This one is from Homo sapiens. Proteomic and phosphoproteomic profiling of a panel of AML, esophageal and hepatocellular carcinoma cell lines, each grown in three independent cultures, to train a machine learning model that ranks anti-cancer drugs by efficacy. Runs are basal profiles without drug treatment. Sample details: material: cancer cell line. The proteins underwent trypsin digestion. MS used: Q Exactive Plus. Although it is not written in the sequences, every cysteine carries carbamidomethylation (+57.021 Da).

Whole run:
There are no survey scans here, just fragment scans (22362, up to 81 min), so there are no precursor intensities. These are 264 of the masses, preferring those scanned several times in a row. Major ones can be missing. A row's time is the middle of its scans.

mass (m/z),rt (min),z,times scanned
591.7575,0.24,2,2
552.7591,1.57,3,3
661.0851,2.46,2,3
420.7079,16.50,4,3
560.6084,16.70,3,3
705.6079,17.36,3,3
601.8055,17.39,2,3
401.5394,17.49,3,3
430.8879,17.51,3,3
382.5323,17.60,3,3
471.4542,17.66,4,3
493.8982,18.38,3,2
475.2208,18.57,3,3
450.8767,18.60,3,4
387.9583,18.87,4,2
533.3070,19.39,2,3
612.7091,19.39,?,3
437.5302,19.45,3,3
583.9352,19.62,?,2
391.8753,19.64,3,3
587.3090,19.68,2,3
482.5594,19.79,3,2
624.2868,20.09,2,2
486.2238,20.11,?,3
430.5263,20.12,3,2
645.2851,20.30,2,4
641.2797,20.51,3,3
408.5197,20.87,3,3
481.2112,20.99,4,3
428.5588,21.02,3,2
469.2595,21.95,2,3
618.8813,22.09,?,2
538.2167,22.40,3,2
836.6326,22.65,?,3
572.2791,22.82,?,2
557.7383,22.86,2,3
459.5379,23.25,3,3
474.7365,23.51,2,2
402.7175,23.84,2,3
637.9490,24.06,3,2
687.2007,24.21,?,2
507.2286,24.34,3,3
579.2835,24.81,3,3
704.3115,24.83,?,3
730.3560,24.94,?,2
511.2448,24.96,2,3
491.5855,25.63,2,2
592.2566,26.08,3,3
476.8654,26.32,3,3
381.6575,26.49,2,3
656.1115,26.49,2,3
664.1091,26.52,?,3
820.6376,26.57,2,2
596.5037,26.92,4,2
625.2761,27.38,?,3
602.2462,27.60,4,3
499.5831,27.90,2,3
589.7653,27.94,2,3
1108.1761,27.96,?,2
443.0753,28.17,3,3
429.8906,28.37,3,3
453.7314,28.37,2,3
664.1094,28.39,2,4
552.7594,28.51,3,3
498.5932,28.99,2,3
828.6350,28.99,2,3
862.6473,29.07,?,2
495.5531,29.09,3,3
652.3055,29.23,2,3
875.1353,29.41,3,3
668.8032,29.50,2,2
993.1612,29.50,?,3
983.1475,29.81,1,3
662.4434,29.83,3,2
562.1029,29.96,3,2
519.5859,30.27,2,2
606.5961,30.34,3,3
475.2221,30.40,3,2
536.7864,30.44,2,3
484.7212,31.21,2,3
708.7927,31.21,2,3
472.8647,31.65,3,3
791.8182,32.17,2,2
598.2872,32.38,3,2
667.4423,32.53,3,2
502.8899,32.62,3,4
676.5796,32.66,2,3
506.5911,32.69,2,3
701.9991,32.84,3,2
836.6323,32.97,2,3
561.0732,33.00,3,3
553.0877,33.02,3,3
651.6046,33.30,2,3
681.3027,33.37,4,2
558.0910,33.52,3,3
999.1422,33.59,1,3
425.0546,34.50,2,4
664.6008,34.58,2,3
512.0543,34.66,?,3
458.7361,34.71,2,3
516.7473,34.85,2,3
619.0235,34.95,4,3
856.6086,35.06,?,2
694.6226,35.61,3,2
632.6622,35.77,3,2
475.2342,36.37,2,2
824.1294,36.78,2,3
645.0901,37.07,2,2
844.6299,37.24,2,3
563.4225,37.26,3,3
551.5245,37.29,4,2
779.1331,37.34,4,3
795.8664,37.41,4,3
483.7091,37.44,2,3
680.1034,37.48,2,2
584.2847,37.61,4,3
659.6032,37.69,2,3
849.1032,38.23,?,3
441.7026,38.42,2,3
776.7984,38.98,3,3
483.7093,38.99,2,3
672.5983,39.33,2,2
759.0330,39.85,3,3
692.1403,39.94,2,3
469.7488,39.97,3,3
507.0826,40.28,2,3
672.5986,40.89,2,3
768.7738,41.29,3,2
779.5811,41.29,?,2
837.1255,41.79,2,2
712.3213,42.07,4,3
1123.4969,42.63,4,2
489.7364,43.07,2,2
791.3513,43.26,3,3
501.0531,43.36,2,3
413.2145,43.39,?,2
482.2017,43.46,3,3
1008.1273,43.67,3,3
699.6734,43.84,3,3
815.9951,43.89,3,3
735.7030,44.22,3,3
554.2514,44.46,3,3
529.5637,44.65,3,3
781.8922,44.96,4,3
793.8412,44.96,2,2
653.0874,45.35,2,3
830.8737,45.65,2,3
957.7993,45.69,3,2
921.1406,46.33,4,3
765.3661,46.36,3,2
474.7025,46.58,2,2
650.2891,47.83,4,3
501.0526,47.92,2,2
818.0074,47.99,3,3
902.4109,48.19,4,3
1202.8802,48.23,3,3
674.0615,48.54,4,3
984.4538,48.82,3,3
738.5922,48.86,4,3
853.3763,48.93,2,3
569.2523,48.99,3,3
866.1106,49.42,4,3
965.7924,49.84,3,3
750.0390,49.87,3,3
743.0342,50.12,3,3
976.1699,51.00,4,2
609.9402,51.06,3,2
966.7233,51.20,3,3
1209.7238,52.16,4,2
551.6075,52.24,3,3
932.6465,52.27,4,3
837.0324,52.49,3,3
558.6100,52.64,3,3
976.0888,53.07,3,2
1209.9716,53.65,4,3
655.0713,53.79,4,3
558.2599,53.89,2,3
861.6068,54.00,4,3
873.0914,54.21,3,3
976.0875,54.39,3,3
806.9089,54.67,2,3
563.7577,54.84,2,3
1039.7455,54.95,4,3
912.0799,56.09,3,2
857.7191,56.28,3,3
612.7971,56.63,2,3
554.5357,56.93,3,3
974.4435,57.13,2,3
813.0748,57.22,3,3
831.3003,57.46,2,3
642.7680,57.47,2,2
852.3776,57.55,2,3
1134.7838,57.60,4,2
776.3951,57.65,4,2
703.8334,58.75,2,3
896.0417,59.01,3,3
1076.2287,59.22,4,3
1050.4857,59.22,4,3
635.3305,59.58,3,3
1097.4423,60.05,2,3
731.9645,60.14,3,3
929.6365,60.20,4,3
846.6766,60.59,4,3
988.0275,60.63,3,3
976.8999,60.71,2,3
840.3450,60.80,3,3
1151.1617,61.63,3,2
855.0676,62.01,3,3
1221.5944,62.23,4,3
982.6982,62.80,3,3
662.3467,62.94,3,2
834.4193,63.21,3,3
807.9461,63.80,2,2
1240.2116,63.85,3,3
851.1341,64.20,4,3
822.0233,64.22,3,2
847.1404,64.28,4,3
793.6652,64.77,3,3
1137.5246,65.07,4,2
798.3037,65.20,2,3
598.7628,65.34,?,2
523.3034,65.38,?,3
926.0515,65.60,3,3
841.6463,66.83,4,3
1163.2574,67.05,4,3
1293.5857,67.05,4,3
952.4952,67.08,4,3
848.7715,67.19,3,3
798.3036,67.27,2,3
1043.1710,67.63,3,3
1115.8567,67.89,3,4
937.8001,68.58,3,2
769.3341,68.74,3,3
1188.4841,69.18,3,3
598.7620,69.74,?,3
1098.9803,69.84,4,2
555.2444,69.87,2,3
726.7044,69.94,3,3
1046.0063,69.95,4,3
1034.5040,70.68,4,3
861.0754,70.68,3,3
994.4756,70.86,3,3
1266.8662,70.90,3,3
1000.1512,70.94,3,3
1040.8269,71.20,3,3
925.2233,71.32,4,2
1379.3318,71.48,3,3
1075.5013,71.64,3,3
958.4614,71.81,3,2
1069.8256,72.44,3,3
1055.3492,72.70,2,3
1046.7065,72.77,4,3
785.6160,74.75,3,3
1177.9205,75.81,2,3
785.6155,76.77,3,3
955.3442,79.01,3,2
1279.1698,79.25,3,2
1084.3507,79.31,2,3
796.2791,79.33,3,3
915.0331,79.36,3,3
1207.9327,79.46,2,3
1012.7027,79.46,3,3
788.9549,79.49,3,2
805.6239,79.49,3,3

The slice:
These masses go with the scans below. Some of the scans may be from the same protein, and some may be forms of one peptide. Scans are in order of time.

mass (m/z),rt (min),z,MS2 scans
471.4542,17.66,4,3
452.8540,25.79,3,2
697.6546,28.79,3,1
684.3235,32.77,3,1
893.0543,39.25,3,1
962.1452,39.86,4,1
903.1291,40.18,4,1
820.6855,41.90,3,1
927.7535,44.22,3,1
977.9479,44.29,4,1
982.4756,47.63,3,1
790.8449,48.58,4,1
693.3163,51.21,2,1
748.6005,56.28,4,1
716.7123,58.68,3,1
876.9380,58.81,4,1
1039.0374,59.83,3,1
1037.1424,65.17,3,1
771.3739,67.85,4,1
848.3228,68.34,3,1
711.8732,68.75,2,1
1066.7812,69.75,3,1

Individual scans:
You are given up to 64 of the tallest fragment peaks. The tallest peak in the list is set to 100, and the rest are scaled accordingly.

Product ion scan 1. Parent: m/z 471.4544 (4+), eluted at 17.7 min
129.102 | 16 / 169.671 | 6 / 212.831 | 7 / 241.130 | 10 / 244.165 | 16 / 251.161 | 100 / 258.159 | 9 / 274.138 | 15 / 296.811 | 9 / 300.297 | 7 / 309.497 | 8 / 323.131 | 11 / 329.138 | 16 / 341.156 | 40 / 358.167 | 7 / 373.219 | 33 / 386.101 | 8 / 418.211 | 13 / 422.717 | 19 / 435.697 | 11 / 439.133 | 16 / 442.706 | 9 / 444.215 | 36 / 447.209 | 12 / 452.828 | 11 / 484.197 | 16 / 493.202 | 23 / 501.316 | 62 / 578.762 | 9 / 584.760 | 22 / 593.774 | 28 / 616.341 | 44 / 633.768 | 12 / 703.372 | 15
Putative peptide: DRS(ph)PHRSS(ph)PSDTRPK (65%); alternatively DRS(ph)PHRS(ph)SPSDTRPK (20%)
These differ only in where the modification sits.
Protein: PHD finger protein 6 (PHF6, Q8IWS0)
Peak identities (first sequence): y2+ 244.17, y4+ 501.32, y4++ 251.16, y5+ 616.34, y6+ 703.37, b3+ 439.13, y1-H2O+ 129.10, b3-H3PO4+ 341.16, b8-H3PO4++ 493.20

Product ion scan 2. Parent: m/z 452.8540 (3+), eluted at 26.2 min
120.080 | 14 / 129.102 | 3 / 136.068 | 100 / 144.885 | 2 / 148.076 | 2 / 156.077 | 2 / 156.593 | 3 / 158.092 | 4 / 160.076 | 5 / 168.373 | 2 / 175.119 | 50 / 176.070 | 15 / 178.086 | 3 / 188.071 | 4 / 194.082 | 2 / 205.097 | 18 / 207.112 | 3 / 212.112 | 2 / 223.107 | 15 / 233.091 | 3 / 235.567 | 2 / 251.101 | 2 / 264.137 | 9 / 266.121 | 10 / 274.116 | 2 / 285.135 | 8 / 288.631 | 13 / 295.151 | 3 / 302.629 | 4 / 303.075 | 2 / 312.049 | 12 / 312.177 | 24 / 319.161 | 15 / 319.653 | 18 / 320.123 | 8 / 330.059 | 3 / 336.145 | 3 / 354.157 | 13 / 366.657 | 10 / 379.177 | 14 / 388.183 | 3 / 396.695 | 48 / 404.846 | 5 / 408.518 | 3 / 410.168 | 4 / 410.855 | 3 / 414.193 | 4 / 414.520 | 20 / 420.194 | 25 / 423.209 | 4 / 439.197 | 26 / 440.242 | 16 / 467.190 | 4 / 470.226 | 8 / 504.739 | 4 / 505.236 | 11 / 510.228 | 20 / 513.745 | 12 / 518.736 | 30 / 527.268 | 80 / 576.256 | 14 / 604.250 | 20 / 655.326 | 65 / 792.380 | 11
Putative peptide: S(ph)YSFHQSQHR (55%); alternatively SYS(ph)FHQSQHR (45%)
These differ only in where the modification sits.
Protein: Periphilin-1 (PPHLN1, Q8NEY8)
Peak identities (first sequence): y1+ 175.12, y2+ 312.18, y2++ 156.59, y4+ 527.27, y4++ 264.14, y5+ 655.33, y6+ 792.38, y6++ 396.70, y7++ 470.23, y8++ 513.75, y1-NH3+ 158.09, y2-NH3+ 295.15, y3-NH3+ 423.21, y5-H2O++ 319.16, y5-NH3++ 319.65, y6-NH3++ 388.18, y8-H2O++ 504.74, y8-NH3++ 505.24, b2-H3PO4+ 233.09, b3-H3PO4+ 320.12, b4-H3PO4+ 467.19, b5-H3PO4+ 604.25, b5-H3PO4++ 302.63, b6-H3PO4++ 366.66, b7-H3PO4++ 410.17, a2+ 303.08, precursor-H3PO4+++ 420.19, int YS-CO 223.11, int YS 251.10, int FH 285.14, Imm-F 120.08

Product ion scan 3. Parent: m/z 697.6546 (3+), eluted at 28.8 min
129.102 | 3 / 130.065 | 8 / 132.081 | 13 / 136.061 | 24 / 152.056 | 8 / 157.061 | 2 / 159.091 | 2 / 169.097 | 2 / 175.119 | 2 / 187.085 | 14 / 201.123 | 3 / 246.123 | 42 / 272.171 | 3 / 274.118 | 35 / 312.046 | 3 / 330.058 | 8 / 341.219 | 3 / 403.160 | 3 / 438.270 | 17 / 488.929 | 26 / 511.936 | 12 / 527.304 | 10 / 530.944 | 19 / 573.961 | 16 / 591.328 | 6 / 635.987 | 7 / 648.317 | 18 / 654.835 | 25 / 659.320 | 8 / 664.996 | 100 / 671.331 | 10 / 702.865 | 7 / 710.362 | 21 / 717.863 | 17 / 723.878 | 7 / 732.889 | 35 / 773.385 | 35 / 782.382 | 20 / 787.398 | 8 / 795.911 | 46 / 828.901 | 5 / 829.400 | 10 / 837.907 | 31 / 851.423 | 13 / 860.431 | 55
Putative peptide: no confident match

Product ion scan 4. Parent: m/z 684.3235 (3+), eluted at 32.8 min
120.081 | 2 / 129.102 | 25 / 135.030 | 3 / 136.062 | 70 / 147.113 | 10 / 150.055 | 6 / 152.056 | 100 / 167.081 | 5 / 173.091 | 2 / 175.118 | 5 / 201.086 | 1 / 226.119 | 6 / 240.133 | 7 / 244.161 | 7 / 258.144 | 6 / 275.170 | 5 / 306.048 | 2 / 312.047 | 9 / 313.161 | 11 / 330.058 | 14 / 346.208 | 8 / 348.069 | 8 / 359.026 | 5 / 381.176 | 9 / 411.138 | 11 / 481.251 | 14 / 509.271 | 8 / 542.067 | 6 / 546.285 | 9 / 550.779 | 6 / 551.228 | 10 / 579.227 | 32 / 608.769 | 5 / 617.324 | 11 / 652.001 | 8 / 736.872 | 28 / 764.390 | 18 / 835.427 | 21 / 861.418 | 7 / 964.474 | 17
Putative peptide: SRS(ph)PAPPADKEAFAAEAQK (80%); alternatively S(ph)RSPAPPADKEAFAAEAQK (20%)
These differ only in where the modification sits.
Protein: Nuclear receptor corepressor 2 (NCOR2, Q9Y618)
Peak identities (first sequence): y1+ 147.11, y2+ 275.17, y3+ 346.21, y5+ 546.29, y6+ 617.32, y7+ 764.39, y8+ 835.43, y9+ 964.47, y14++ 736.87, b3+ 411.14, b5+ 579.23, b11++ 608.77, y1-H2O+ 129.10, y2-NH3+ 258.14, b3-H3PO4+ 313.16, b5-H3PO4+ 481.25, b9-H3PO4+ 861.42, a5+ 551.23, int PPAD 381.18, int PPADK 509.27, Imm-F 120.08

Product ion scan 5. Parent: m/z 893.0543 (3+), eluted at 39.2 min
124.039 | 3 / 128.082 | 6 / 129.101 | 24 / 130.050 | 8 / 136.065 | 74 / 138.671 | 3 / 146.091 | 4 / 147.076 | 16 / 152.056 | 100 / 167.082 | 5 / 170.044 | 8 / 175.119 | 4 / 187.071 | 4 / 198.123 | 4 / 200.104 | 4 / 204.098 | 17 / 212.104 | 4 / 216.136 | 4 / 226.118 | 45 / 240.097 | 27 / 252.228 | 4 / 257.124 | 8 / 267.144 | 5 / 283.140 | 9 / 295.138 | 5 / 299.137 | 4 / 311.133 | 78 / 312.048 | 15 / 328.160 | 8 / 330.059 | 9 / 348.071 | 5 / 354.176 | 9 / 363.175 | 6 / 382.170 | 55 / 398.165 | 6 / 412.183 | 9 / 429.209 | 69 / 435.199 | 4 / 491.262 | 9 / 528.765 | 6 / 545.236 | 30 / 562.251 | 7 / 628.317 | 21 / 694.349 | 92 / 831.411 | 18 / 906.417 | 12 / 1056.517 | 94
Putative peptide: QQAAYYAQTS(ph)PQGM(ox)PQHPPAPQGQ (80%); alternatively QQAAYYAQT(ph)SPQGM(ox)PQHPPAPQGQ (5%)
These differ only in where the modification sits.
Protein: Far upstream element-binding protein 1 (FUBP1, Q96AE4)
Peak identities (first sequence): y1+ 147.08, y2+ 204.10, y4+ 429.21, y7+ 694.35, y8+ 831.41, y10+ 1056.52, y10++ 528.77, b2+ 257.12, b3+ 328.16, y1-NH3+ 130.05, y2-NH3+ 187.07, y4-NH3+ 412.18, b2-NH3+ 240.10, b3-NH3+ 311.13, b4-NH3+ 382.17, b5-NH3+ 545.24, b8-H2O+ 906.42, int PQ-CO 198.12, int QA 200.10, int PQ 226.12, int PQG 283.14, int APQG 354.18, int PQH 363.18, int PPAPQ 491.26, int PQHPPA 628.32

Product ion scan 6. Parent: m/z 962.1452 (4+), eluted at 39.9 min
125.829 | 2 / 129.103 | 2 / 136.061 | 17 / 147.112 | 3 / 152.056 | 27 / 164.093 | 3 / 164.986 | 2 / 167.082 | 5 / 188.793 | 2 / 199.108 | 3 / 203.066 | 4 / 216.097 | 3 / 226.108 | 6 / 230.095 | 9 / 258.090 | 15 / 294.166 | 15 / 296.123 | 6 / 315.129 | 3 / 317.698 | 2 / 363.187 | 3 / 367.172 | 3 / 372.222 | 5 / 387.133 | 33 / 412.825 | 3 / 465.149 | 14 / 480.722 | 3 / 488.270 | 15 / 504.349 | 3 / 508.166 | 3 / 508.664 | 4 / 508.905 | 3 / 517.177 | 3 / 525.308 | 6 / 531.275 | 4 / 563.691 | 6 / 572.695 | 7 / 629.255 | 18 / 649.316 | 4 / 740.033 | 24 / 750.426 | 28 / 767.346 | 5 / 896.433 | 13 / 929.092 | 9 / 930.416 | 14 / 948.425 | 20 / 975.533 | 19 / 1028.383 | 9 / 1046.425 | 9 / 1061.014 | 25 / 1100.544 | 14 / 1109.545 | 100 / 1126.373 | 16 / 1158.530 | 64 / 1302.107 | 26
Putative peptide: RHS(ph)S(ph)VSDSQPCEPPSVGTEYSQGAS(ph)PQPQHQLK (60%); alternatively RHS(ph)S(ph)VSDSQPCEPPSVGTEYS(ph)QGASPQPQHQLK (5%); alternatively RHS(ph)S(ph)VSDSQPCEPPS(ph)VGTEYSQGASPQPQHQLK (5%); alternatively RHS(ph)SVS(ph)DSQPCEPPSVGTEYSQGAS(ph)PQPQHQLK (5%)
These differ only in where the modification sits.
Protein: Homeobox protein cut-like 1 (CUX1, P39880), if the peptide is right
Peak identities (first sequence): y1+ 147.11, y4+ 525.31, y6+ 750.43, y8+ 975.53, y8++ 488.27, y21++ 1158.53, b2+ 294.17, b7++ 465.15, b8++ 508.66, b9++ 572.70, y1-H2O+ 129.10, y20-H3PO4++ 1061.01, y21-H3PO4++ 1109.55, b3-H3PO4+ 363.19, b5-H3PO4+ 629.26, b5-H3PO4++ 315.13, b9-H2O+ 1126.37, b9-H2O++ 563.69, int SD 203.07, int SQ 216.10, int PC-CO 230.10, int PC 258.09, int PCE 387.13

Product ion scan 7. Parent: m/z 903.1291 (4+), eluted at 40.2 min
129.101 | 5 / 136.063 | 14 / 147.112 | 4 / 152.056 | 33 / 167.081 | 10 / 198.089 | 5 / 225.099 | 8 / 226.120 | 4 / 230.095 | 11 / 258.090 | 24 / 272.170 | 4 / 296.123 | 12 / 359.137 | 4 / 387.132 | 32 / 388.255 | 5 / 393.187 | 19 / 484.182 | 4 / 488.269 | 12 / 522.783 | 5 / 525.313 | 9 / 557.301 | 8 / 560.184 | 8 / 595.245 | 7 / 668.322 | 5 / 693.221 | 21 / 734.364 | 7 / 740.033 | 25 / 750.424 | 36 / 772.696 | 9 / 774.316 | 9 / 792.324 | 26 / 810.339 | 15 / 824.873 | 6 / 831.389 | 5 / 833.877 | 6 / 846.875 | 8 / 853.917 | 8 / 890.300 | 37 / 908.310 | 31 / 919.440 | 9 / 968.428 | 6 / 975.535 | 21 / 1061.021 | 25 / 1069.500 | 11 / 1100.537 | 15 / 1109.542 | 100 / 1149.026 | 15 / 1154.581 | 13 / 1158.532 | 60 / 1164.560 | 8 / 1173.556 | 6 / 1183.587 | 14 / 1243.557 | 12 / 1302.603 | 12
Putative peptide: HSS(ph)VSDSQPCEPPSVGTEYSQGAS(ph)PQPQHQLK (60%); alternatively HSSVS(ph)DSQPCEPPSVGTEYSQGAS(ph)PQPQHQLK (10%); alternatively HS(ph)SVSDSQPCEPPSVGTEYSQGAS(ph)PQPQHQLK (10%)
These differ only in where the modification sits.
Protein: Homeobox protein cut-like 1 (CUX1, P39880)
Peak identities (first sequence): y1+ 147.11, y3+ 388.26, y4+ 525.31, y6+ 750.42, y8+ 975.54, y8++ 488.27, y14++ 824.87, y17++ 968.43, y21++ 1158.53, y21+++ 772.70, b2+ 225.10, b6+ 693.22, b8+ 908.31, y1-H2O+ 129.10, y9-H3PO4++ 522.78, y17-H3PO4++ 919.44, y20-H3PO4++ 1061.02, y21-H3PO4++ 1109.54, y24-H3PO4++ 1302.60, b4-H3PO4+ 393.19, b5-H2O+ 560.18, b6-H3PO4+ 595.25, b8-H3PO4+ 810.34, b8-H2O+ 890.30, int QP 226.12, int PC-CO 230.10, int PC 258.09, int PCE 387.13, int PCEP 484.18

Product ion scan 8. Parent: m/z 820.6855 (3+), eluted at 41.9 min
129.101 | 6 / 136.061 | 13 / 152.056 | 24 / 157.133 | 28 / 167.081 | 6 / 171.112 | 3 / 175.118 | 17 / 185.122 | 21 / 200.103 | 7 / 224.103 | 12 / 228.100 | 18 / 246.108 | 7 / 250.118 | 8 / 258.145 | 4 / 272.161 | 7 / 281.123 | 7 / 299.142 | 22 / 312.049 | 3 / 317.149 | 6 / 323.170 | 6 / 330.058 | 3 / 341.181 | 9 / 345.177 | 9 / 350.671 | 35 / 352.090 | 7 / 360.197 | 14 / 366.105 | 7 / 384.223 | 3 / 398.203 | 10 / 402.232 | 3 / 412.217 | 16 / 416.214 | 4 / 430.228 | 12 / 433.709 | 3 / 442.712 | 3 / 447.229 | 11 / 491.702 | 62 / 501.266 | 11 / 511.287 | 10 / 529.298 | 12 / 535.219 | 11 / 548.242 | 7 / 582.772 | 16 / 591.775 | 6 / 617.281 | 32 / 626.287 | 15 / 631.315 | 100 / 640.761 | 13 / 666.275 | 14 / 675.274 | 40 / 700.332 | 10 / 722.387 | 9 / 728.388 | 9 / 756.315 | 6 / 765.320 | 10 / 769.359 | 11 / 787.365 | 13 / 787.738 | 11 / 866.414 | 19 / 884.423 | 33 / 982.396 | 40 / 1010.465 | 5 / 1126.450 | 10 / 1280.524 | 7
Putative peptide: ALSSAVQASPTS(ph)PGGSPSS(ph)PSSGQR (65%); alternatively ALSSAVQAS(ph)PTSPGGSPSS(ph)PSSGQR (30%)
These differ only in where the modification sits.
Protein: Histone-lysine N-methyltransferase 2A (KMT2A, Q03164)
Peak identities (first sequence): y1+ 175.12, y3+ 360.20, y4+ 447.23, y6+ 631.32, y9+ 982.40, y9++ 491.70, y10++ 535.22, y11+ 1126.45, y13+ 1280.52, y13++ 640.76, b3+ 272.16, b5+ 430.23, b6+ 529.30, b8+ 728.39, y7-H3PO4+ 700.33, y7-H3PO4++ 350.67, y8-H3PO4+ 787.37, y9-H3PO4+ 884.42, y9-H3PO4++ 442.71, y13-H3PO4++ 591.78, y14-H3PO4++ 675.27, b4-H2O+ 341.18, b5-H2O+ 412.22, b6-H2O+ 511.29, a2+ 157.13, a5+ 402.23, int AV 171.11, int QA 200.10, int SSA 246.11, int SAV 258.15, int SSAV 345.18, int PSS(ph) 352.09, int PTS(ph) 366.11

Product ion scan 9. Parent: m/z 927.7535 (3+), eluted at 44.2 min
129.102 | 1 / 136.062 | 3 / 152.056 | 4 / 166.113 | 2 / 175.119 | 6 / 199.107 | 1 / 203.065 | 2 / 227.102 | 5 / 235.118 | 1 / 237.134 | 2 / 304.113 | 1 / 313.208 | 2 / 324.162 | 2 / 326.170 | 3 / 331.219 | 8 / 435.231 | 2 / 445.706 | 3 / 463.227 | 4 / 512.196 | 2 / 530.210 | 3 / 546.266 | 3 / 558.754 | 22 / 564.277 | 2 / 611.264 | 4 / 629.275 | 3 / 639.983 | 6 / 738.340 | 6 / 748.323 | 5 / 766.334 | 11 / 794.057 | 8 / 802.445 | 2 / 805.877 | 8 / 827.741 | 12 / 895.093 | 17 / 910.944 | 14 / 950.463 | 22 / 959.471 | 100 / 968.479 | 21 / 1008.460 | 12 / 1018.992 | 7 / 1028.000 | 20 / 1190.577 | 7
Putative peptide: SDTPEVHPPLPISQS(ph)PENESNDRR (85%); alternatively SDTPEVHPPLPIS(ph)QSPENESNDRR (15%)
These differ only in where the modification sits.
Protein: Histone-lysine N-methyltransferase 2A (KMT2A, Q03164)
Peak identities (first sequence): y1+ 175.12, y2+ 331.22, y2++ 166.11, y5++ 324.16, y7++ 445.71, y9++ 558.75, y17++ 1008.46, b2+ 203.07, b3+ 304.11, b5+ 530.21, b6+ 629.28, b7+ 766.33, y2-H2O+ 313.21, y14-H3PO4++ 805.88, y16-H3PO4++ 910.94, y17-H3PO4++ 959.47, y18-H3PO4++ 1028.00, y21-H3PO4++ 1190.58, b5-H2O+ 512.20, b6-H2O+ 611.26, b7-H2O+ 748.32, a7+ 738.34, precursor-H3PO4+++ 895.09, int TP 199.11, int PE 227.10, int HP 235.12, int VH 237.13, int PEV 326.17, int PEVH 463.23

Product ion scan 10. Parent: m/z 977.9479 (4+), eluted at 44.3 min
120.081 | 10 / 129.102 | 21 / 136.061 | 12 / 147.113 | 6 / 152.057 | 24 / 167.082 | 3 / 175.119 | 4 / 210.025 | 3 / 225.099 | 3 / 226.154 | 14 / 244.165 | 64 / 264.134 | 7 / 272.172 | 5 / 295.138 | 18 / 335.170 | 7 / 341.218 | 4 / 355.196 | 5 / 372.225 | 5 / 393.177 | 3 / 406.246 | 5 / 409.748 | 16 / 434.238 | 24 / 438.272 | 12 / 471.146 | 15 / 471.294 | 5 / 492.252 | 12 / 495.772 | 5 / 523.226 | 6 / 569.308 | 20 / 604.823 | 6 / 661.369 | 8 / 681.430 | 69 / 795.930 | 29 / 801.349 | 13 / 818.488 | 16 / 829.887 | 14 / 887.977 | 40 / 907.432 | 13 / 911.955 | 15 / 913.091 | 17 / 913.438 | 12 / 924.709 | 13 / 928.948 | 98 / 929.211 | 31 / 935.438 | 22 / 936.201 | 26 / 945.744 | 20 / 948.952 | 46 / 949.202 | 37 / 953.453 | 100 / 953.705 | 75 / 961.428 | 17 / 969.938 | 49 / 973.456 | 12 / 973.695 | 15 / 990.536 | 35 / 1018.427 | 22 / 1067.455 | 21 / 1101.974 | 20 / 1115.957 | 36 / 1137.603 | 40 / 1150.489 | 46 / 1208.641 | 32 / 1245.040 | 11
Putative peptide: S(ph)PQNSHSHSTPSSSVRPNS(ph)PSPTALAFGDHPIVQPK (55%); alternatively SPQNSHSHST(ph)PSSSVRPNS(ph)PSPTALAFGDHPIVQPK (10%); alternatively SPQNSHS(ph)HSTPSSSVRPNS(ph)PSPTALAFGDHPIVQPK (5%); alternatively SPQNSHSHS(ph)TPSSSVRPNS(ph)PSPTALAFGDHPIVQPK (5%)
These differ only in where the modification sits.
Protein: Serine/threonine-protein kinase tousled-like 1 (TLK1, Q9UKI8), if the peptide is right
Peak identities (first sequence): y1+ 147.11, y2+ 244.17, y3+ 372.23, y4+ 471.29, y6+ 681.43, y6++ 341.22, y7+ 818.49, y7++ 409.75, y9+ 990.54, y9++ 495.77, y10+ 1137.60, y10++ 569.31, y11+ 1208.64, y11++ 604.82, y12++ 661.37, y15++ 795.93, y17++ 887.98, y35++++ 936.20, y1-H2O+ 129.10, y2-H2O+ 226.15, y3-NH3+ 355.20, b2-H3PO4+ 167.08, b3-H3PO4+ 295.14, b10-H3PO4++ 523.23, b16-H3PO4++ 829.89, b18-H3PO4++ 935.44, b20-H3PO4++ 1067.46, precursor-H3PO4++++ 953.45, precursor-H2O++++ 973.46, precursor-NH3++++ 973.70, int SH 225.10, int PIVQ 438.27, Imm-F 120.08, precursor-H3PO4++++ isotope 953.71

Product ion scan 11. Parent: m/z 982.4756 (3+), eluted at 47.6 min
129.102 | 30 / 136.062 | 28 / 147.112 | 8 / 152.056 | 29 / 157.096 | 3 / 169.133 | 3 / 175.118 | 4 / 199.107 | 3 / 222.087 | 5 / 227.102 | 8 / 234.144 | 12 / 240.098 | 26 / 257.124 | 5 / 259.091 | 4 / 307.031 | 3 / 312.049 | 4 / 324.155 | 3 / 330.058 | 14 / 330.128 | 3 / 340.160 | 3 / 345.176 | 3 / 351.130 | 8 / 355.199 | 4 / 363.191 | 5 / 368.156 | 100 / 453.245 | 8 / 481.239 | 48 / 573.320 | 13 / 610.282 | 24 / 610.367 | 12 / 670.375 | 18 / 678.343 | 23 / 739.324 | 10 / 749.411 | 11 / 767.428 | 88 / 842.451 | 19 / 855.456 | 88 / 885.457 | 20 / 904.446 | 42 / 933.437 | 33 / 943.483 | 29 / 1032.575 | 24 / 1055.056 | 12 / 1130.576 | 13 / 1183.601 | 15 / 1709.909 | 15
Putative peptide: (pyro)-QQQLEEEAAKPPEPEKPVS(ph)PPPIESK (99%)
Protein: Nuclear receptor corepressor 2 (NCOR2, Q9Y618)
Peak identities: y1+ 147.11, y2+ 234.14, y3+ 363.19, y5+ 573.32, y6+ 670.38, y7+ 767.43, y16++ 904.45, b2+ 240.10, b3+ 368.16, b4+ 481.24, b5+ 610.28, b6+ 739.32, y1-H2O+ 129.10, y3-H2O+ 345.18, y7-H2O+ 749.41, y10-H3PO4+ 1032.58, y16-H3PO4+ 1709.91, y16-H3PO4++ 855.46, y20-H3PO4++ 1055.06, b2-H2O+ 222.09, b3-NH3+ 351.13, a3+ 340.16, a4+ 453.25, int PE-CO 199.11, int PE 227.10, int QQ 257.12, int EE 259.09, int PPE 324.16, int EEA 330.13, int PEK 355.20, int PPEPEK 678.34

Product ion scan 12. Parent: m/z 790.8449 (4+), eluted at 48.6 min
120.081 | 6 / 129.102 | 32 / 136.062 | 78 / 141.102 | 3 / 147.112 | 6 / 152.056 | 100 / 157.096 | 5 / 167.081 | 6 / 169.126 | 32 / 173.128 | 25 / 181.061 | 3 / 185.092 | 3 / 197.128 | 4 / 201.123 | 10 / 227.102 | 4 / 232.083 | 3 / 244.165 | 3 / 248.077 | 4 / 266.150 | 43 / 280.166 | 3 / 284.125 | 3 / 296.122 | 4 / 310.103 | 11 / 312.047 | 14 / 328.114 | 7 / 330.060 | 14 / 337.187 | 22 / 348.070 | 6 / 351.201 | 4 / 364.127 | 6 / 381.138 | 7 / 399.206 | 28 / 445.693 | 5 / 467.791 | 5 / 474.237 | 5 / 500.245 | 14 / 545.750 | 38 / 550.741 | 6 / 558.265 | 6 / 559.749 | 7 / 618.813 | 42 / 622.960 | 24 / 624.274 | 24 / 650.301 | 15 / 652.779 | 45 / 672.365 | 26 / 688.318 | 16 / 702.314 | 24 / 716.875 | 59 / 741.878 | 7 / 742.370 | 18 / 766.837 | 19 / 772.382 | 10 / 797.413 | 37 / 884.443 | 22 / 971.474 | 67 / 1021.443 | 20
Putative peptide: SLGYHGSSYS(ph)PEGVEPVS(ph)PVSSPSLTHDK (50%); alternatively SLGYHGS(ph)SYSPEGVEPVS(ph)PVSSPSLTHDK (25%); alternatively SLGYHGSS(ph)YSPEGVEPVS(ph)PVSSPSLTHDK (20%)
These differ only in where the modification sits.
Protein: Nuclear receptor corepressor 2 (NCOR2, Q9Y618)
Peak identities (first sequence): y1+ 147.11, y4+ 500.25, y7+ 797.41, y8+ 884.44, y9+ 971.47, b2+ 201.12, b5+ 558.27, b7+ 702.31, y1-H2O+ 129.10, y12-H3PO4++ 618.81, y14-H3PO4++ 716.88, b10-H3PO4+ 1021.44, b11-H3PO4++ 559.75, b12-H3PO4++ 624.27, b13-H3PO4++ 652.78, b15-H3PO4++ 766.84, a2+ 173.13, int GV 157.10, int SP-H2O 167.08, int SP 185.09, int PV 197.13, int PE 227.10, int PEG 284.13, int PVS(ph) 364.13

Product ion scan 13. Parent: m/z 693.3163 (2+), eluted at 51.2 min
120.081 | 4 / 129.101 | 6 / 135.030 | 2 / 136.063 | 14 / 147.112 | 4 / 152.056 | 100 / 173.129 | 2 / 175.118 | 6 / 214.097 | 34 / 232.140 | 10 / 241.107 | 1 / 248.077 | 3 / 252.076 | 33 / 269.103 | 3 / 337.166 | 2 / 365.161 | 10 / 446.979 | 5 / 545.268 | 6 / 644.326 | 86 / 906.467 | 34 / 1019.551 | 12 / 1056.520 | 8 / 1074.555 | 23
Putative peptide: unassigned

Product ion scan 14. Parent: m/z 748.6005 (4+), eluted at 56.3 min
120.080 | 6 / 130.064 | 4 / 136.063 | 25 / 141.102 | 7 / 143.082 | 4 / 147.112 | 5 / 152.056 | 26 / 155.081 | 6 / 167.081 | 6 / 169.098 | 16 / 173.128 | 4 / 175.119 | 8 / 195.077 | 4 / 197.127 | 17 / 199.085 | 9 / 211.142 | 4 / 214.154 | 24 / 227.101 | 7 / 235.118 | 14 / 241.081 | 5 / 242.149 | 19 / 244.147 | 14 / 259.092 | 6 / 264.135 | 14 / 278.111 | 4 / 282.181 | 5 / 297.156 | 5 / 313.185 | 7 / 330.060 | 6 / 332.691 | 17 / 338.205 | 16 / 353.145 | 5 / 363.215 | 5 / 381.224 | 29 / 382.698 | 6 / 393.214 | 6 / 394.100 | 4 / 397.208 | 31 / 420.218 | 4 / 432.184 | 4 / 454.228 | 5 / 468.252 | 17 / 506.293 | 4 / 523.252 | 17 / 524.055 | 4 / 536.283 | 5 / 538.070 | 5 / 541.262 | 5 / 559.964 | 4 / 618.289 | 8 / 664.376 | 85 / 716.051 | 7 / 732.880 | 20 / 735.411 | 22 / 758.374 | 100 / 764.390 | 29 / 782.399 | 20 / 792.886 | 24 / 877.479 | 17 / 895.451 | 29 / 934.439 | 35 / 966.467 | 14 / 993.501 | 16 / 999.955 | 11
Putative peptide: QLPALDGSLMGPES(ph)PPAQEEEAPVSPHK (90%)
Protein: Protein KRI1 homolog (KRI1, Q8N9T8)
Peak identities: y1+ 147.11, y3+ 381.22, y4+ 468.25, y6+ 664.38, y6++ 332.69, y7+ 735.41, y9+ 993.50, y14++ 758.37, b2+ 242.15, b8+ 782.40, y3-H2O+ 363.22, y15-H3PO4++ 792.89, y18-H3PO4++ 934.44, y19-H3PO4++ 999.96, b4-NH3+ 393.21, b5-NH3+ 506.29, b8-H2O+ 764.39, b9-H2O+ 877.48, a2+ 214.15, int PA-CO 141.10, int GP 155.08, int PA 169.10, int PV 197.13, int LP 211.14, int PE 227.10, int PH 235.12, int EE-H2O 241.08, int EE 259.09, int LPA 282.18, int PAQ 297.16, int PES(ph) 394.10, int PALD 397.21, int PALDG 454.23, int PPAQE 523.25, int PALDGS 541.26

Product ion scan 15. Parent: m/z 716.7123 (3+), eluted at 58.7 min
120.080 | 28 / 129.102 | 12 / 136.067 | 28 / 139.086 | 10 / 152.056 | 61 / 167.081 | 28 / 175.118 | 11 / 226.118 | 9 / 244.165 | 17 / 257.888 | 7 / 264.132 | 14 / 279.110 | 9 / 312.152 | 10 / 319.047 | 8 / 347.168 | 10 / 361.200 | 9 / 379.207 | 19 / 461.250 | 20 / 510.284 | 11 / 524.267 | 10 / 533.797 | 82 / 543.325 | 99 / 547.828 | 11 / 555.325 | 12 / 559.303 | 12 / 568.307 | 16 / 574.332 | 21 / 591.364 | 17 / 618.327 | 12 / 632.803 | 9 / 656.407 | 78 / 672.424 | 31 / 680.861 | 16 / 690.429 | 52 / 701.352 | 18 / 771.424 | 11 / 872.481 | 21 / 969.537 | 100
Putative peptide: QLHVLVPQS(ph)PPTDLPGLTR (99%)
Protein: Mediator of RNA polymerase II transcription subunit 26 (MED26, O95402)
Peak identities: y1+ 175.12, y5+ 543.33, y6+ 656.41, y8+ 872.48, y9+ 969.54, y10++ 533.80, b3+ 379.21, b5+ 591.36, b6+ 690.43, y11-H3PO4++ 568.31, y13-H3PO4++ 680.86, b3-H2O+ 361.20, b4-NH3+ 461.25, b5-NH3+ 574.33, b6-H2O+ 672.42, int PQ 226.12, int PPTDL 524.27

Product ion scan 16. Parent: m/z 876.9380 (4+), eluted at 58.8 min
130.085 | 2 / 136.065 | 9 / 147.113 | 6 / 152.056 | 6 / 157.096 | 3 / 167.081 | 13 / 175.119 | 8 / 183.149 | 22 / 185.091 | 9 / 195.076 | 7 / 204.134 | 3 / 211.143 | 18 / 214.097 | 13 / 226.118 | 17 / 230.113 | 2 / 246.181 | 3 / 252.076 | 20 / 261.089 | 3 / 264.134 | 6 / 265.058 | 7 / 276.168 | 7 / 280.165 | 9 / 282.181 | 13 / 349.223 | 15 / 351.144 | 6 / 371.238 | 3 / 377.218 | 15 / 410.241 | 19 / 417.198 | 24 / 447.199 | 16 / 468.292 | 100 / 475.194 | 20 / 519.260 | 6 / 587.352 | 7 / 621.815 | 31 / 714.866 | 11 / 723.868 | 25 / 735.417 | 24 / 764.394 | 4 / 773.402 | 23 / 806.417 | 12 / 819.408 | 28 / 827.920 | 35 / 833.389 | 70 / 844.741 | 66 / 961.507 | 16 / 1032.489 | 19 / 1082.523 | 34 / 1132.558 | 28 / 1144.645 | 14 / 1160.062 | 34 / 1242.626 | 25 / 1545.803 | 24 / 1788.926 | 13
Putative peptide: GSVPSPSPRPQALDATQVPS(ph)PLPLAQPST(ph)PPVR (55%); alternatively GSVPS(ph)PSPRPQALDATQVPSPLPLAQPST(ph)PPVR (15%); alternatively GSVPSPS(ph)PRPQALDATQVPSPLPLAQPST(ph)PPVR (10%)
These differ only in where the modification sits.
Protein: Mediator of RNA polymerase II transcription subunit 26 (MED26, O95402), if the peptide is right
Peak identities (first sequence): y1+ 175.12, y3+ 371.24, y4+ 468.29, y7+ 833.39, y7++ 417.20, y9+ 1032.49, y11+ 1242.63, y11++ 621.82, b18+ 1788.93, y5-H3PO4++ 276.17, y7-H3PO4+ 735.42, y11-H3PO4+ 1144.65, b3-H2O+ 226.12, int PLA 282.18, int PQAL 410.24, int PS(ph)PL 475.19

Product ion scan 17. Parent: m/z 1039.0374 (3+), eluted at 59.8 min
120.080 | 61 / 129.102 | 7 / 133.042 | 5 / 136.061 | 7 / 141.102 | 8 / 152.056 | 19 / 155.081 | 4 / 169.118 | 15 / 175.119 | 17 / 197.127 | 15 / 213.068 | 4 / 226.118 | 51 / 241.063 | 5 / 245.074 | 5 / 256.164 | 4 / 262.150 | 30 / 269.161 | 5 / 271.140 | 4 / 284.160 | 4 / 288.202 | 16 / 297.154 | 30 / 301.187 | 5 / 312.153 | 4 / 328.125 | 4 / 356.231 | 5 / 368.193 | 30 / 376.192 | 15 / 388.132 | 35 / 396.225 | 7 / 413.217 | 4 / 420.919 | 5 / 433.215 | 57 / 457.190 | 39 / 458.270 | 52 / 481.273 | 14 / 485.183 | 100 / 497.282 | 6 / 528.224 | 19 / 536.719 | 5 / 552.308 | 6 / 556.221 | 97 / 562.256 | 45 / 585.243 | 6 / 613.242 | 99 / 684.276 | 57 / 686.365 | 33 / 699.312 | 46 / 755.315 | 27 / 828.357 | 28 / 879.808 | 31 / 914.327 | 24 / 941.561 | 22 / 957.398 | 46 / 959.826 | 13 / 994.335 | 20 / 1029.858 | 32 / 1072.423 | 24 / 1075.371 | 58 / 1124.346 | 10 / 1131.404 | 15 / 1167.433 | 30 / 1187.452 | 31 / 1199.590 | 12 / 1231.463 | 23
Putative peptide: EETES(ph)KCDSEGEEDEEDMEPCLTGTK as its M+1 isotope (15%); alternatively EET(ph)ESKCDSEGEEDEEDMEPCLTGTK as its M+1 isotope (10%); alternatively EETESKCDS(ph)EGEEDEEDMEPCLTGTK as its M+1 isotope (5%)
These differ only in where the modification sits.
Protein: AT-rich interactive domain-containing protein 4A (ARID4A, P29374), if the peptide is right
Peak identities (first sequence): y1-H2O+ 129.10, Imm-C(cam) 133.04

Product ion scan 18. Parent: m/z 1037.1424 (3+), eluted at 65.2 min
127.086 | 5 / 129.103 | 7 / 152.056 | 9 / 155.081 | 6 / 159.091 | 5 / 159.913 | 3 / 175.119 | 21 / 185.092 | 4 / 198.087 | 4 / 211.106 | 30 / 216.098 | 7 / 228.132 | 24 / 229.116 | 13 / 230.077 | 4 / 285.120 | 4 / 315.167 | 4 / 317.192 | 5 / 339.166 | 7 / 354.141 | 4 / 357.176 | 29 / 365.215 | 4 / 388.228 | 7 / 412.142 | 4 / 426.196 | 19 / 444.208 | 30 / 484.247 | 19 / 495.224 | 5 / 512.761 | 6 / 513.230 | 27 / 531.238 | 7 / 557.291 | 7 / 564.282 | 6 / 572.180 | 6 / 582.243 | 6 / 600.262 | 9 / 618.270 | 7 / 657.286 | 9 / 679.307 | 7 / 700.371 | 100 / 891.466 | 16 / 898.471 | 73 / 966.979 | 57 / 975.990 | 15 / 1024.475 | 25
Putative peptide: (ac)-SVQSSSGSLEGPPSWSQLSTS(ph)PTPGSAAAAR (65%); alternatively (ac)-SVQSSSGSLEGPPSWSQLS(ph)TSPTPGSAAAAR (15%)
These differ only in where the modification sits.
Protein: Serine/threonine-protein kinase tousled-like 1 (TLK1, Q9UKI8), if the peptide is right
Peak identities (first sequence): y1+ 175.12, y3+ 317.19, y4+ 388.23, y8+ 700.37, y10+ 898.47, b2+ 229.12, b3+ 357.18, b4+ 444.21, b5+ 531.24, b6+ 618.27, y11-H3PO4++ 484.25, y20-H3PO4++ 975.99, b2-H2O+ 211.11, b3-H2O+ 339.17, b4-H2O+ 426.20, b5-H2O+ 513.23, b6-H2O+ 600.26, b7-H2O+ 657.29, int GP-CO 127.09, int GP 155.08, int PS 185.09, int QS-H2O 198.09, int QS 216.10, int VQ 228.13, int VQS 315.17, Imm-W 159.09

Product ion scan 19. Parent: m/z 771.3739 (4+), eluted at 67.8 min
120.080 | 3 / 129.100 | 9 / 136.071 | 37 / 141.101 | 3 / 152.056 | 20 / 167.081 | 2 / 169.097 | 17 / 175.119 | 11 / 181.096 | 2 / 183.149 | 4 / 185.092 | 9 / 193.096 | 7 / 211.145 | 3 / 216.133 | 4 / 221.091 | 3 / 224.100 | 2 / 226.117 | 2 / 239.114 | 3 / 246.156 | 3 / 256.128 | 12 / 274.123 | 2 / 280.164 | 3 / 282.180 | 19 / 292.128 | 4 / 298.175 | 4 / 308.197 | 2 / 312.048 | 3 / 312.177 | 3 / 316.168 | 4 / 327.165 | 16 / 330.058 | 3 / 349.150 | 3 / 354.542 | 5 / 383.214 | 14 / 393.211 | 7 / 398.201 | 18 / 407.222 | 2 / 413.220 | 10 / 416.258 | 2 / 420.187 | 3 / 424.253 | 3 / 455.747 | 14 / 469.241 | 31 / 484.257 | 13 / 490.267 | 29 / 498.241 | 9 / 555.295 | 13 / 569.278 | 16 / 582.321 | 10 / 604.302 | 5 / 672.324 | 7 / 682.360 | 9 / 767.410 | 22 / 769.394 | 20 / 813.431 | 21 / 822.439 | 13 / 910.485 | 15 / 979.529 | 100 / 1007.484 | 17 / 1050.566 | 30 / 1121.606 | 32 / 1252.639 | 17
Putative peptide: SKSLS(ph)PS(ph)LLGYQQPALMAAPLSLADAHR (45%); alternatively SKSLS(ph)PSLLGY(ph)QQPALMAAPLSLADAHR (20%); alternatively SKS(ph)LSPS(ph)LLGYQQPALMAAPLSLADAHR (15%); alternatively SKS(ph)LSPSLLGY(ph)QQPALMAAPLSLADAHR (5%)
These differ only in where the modification sits.
Protein: Nuclear factor of activated T-cells, cytoplasmic 2 (NFATC2, Q13469)
Peak identities (first sequence): y1+ 175.12, y2+ 312.18, y3+ 383.21, y4+ 498.24, y5+ 569.28, y6+ 682.36, y7+ 769.39, y9+ 979.53, y9++ 490.27, y10+ 1050.57, y11+ 1121.61, y12+ 1252.64, y15++ 767.41, b2+ 216.13, b5++ 292.13, y16-H2O++ 822.44, b6-H3PO4+ 582.32, int PA-CO 141.10, int PA 169.10, int PL-CO 183.15, int GY-CO 193.10, int PL 211.15, int GY 221.09, int QP 226.12, int MAA 274.12, int PLS-H2O 280.16, int PAL 282.18, int PLS 298.18, int ALM 316.17, int GYQ 349.15, int PALM 413.22, int YQQ 420.19, int PALMA 484.26, int PALMAA 555.30

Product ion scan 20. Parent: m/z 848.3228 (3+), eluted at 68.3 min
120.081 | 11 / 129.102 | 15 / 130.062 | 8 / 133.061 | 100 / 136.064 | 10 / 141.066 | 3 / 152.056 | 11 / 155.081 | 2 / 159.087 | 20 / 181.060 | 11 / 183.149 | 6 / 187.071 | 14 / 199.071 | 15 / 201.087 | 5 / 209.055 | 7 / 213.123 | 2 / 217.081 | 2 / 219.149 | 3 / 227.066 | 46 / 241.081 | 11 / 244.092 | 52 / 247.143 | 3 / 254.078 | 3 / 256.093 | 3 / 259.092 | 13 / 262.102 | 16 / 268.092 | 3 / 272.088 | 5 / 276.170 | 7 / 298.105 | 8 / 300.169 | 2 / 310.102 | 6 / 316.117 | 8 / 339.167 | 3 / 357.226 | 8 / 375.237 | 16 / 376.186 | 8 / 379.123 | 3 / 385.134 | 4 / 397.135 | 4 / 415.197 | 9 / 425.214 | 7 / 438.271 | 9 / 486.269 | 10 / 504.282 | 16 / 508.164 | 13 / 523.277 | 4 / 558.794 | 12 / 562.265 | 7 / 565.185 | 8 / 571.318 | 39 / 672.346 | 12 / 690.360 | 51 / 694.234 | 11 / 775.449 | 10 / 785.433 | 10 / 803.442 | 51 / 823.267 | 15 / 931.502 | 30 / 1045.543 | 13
Putative peptide: KFVEWLQNAEEES(ph)ES(ph)EGEEN (99%)
Protein: eIF5-mimic protein 1 (BZW2, Q9Y6E2)
Peak identities: y1+ 133.06, y2+ 262.10, b2+ 276.17, b3+ 375.24, b4+ 504.28, b5+ 690.36, b6+ 803.44, b7+ 931.50, b8+ 1045.54, b8++ 523.28, b9++ 558.79, y2-H2O+ 244.09, b3-H2O+ 357.23, b4-H2O+ 486.27, b5-H2O+ 672.35, b6-H2O+ 785.43, a6+ 775.45, int EG 187.07, int AE 201.09, int FV-CO 219.15, int EE-H2O 241.08, int FV 247.14, int EE 259.09, int WL 300.17, int FVE 376.19, int VEW 415.20, int FVEW 562.27, Imm-F 120.08

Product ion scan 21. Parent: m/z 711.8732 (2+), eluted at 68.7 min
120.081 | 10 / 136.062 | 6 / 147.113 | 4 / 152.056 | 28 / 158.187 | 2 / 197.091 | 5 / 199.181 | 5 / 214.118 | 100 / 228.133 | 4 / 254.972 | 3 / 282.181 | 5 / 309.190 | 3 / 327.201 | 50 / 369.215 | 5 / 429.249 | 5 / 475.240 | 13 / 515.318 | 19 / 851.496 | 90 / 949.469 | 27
Putative peptide: VNLFPGLS(ph)PSALK (90%)
Protein: 182 kDa tankyrase-1-binding protein (TNKS1BP1, Q9C0C2)
Peak identities: y1+ 147.11, y5+ 515.32, y9+ 949.47, y9++ 475.24, b2+ 214.12, b3+ 327.20, y9-H3PO4+ 851.50, b2-NH3+ 197.09, b3-H2O+ 309.19, int NL 228.13, int PSAL 369.22, Imm-F 120.08

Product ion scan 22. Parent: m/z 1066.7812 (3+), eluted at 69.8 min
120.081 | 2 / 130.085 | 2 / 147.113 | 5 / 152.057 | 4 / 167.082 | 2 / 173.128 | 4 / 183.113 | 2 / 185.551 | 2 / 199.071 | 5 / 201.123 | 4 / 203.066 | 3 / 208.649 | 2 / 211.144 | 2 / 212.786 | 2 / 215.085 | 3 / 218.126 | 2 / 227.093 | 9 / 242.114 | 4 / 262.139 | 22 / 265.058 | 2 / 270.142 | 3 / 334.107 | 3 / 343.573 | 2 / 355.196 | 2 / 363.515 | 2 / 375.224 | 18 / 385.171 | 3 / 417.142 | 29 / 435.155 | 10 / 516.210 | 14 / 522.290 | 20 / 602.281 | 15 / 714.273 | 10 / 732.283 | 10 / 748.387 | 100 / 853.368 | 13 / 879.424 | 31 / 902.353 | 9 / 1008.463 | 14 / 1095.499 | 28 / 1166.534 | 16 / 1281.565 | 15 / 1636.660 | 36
Putative peptide: DSMTVSEVTASISSPS(ph)EEDASEMPEFLDK (90%)
Protein: Lipopolysaccharide-responsive and beige-like anchor protein (LRBA, P50851)
Peak identities: y1+ 147.11, y2+ 262.14, y3+ 375.22, y4+ 522.29, y6+ 748.39, y7+ 879.42, y8+ 1008.46, y9+ 1095.50, y10+ 1166.53, y11+ 1281.57, y15++ 902.35, b2+ 203.07, b3+ 334.11, b4+ 435.16, y1-NH3+ 130.09, y15-H3PO4++ 853.37, b4-H2O+ 417.14, b5-H2O+ 516.21, b7-H2O+ 732.28, int TV-CO 173.13, int TV-H2O 183.11, int TV 201.12, int PS(ph) 265.06, int PEFLD 602.28, Imm-F 120.08

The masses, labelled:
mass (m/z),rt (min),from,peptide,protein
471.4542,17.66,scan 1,DRS(ph)PHRSS(ph)PSDTRPK (site uncertain),PHF6
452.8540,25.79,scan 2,S(ph)YSFHQSQHR (site uncertain),PPHLN1
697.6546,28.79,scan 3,unknown,-
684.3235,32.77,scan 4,SRS(ph)PAPPADKEAFAAEAQK (site uncertain),NCOR2
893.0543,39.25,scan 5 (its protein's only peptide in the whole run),QQAAYYAQTS(ph)PQGM(ox)PQHPPAPQGQ (site uncertain),FUBP1 (rests on one peptide)
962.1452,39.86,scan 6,RHS(ph)S(ph)VSDSQPCEPPSVGTEYSQGAS(ph)PQPQHQLK (uncertain),"CUX1, if the peptide is right"
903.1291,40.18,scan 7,HSS(ph)VSDSQPCEPPSVGTEYSQGAS(ph)PQPQHQLK (site uncertain),CUX1
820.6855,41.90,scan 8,ALSSAVQASPTS(ph)PGGSPSS(ph)PSSGQR (site uncertain),KMT2A
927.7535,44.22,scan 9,SDTPEVHPPLPISQS(ph)PENESNDRR (site uncertain),KMT2A
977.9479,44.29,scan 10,S(ph)PQNSHSHSTPSSSVRPNS(ph)PSPTALAFGDHPIVQPK (uncertain),"TLK1, if the peptide is right"
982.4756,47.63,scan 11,(pyro)-QQQLEEEAAKPPEPEKPVS(ph)PPPIESK,NCOR2
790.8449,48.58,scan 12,SLGYHGSSYS(ph)PEGVEPVS(ph)PVSSPSLTHDK (site uncertain),NCOR2
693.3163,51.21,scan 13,unknown,-
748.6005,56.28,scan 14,QLPALDGSLMGPES(ph)PPAQEEEAPVSPHK,KRI1
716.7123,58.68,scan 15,QLHVLVPQS(ph)PPTDLPGLTR,MED26
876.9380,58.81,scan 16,GSVPSPSPRPQALDATQVPS(ph)PLPLAQPST(ph)PPVR (uncertain),"MED26, if the peptide is right"
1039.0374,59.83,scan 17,EETES(ph)KCDSEGEEDEEDMEPCLTGTK as its M+1 isotope (only a guess),"ARID4A, if the peptide is right"
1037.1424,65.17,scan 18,(ac)-SVQSSSGSLEGPPSWSQLSTS(ph)PTPGSAAAAR (uncertain),"TLK1, if the peptide is right"
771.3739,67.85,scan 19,SKSLS(ph)PS(ph)LLGYQQPALMAAPLSLADAHR (site uncertain),NFATC2
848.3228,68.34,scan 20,KFVEWLQNAEEES(ph)ES(ph)EGEEN,BZW2
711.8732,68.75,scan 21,VNLFPGLS(ph)PSALK,TNKS1BP1
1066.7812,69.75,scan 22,DSMTVSEVTASISSPS(ph)EEDASEMPEFLDK,LRBA

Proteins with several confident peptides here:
- Scans 4, 11 and 12: 3 peptides of Nuclear receptor corepressor 2 (NCOR2, Q9Y618). These scans cover residues 197-222, 1023-1041 and 2037-2065 of its 2514 residues.
- Scans 8 and 9: 2 peptides of Histone-lysine N-methyltransferase 2A (KMT2A, Q03164). These scans cover residues 504-527 and 3500-3524 of its 3969 residues.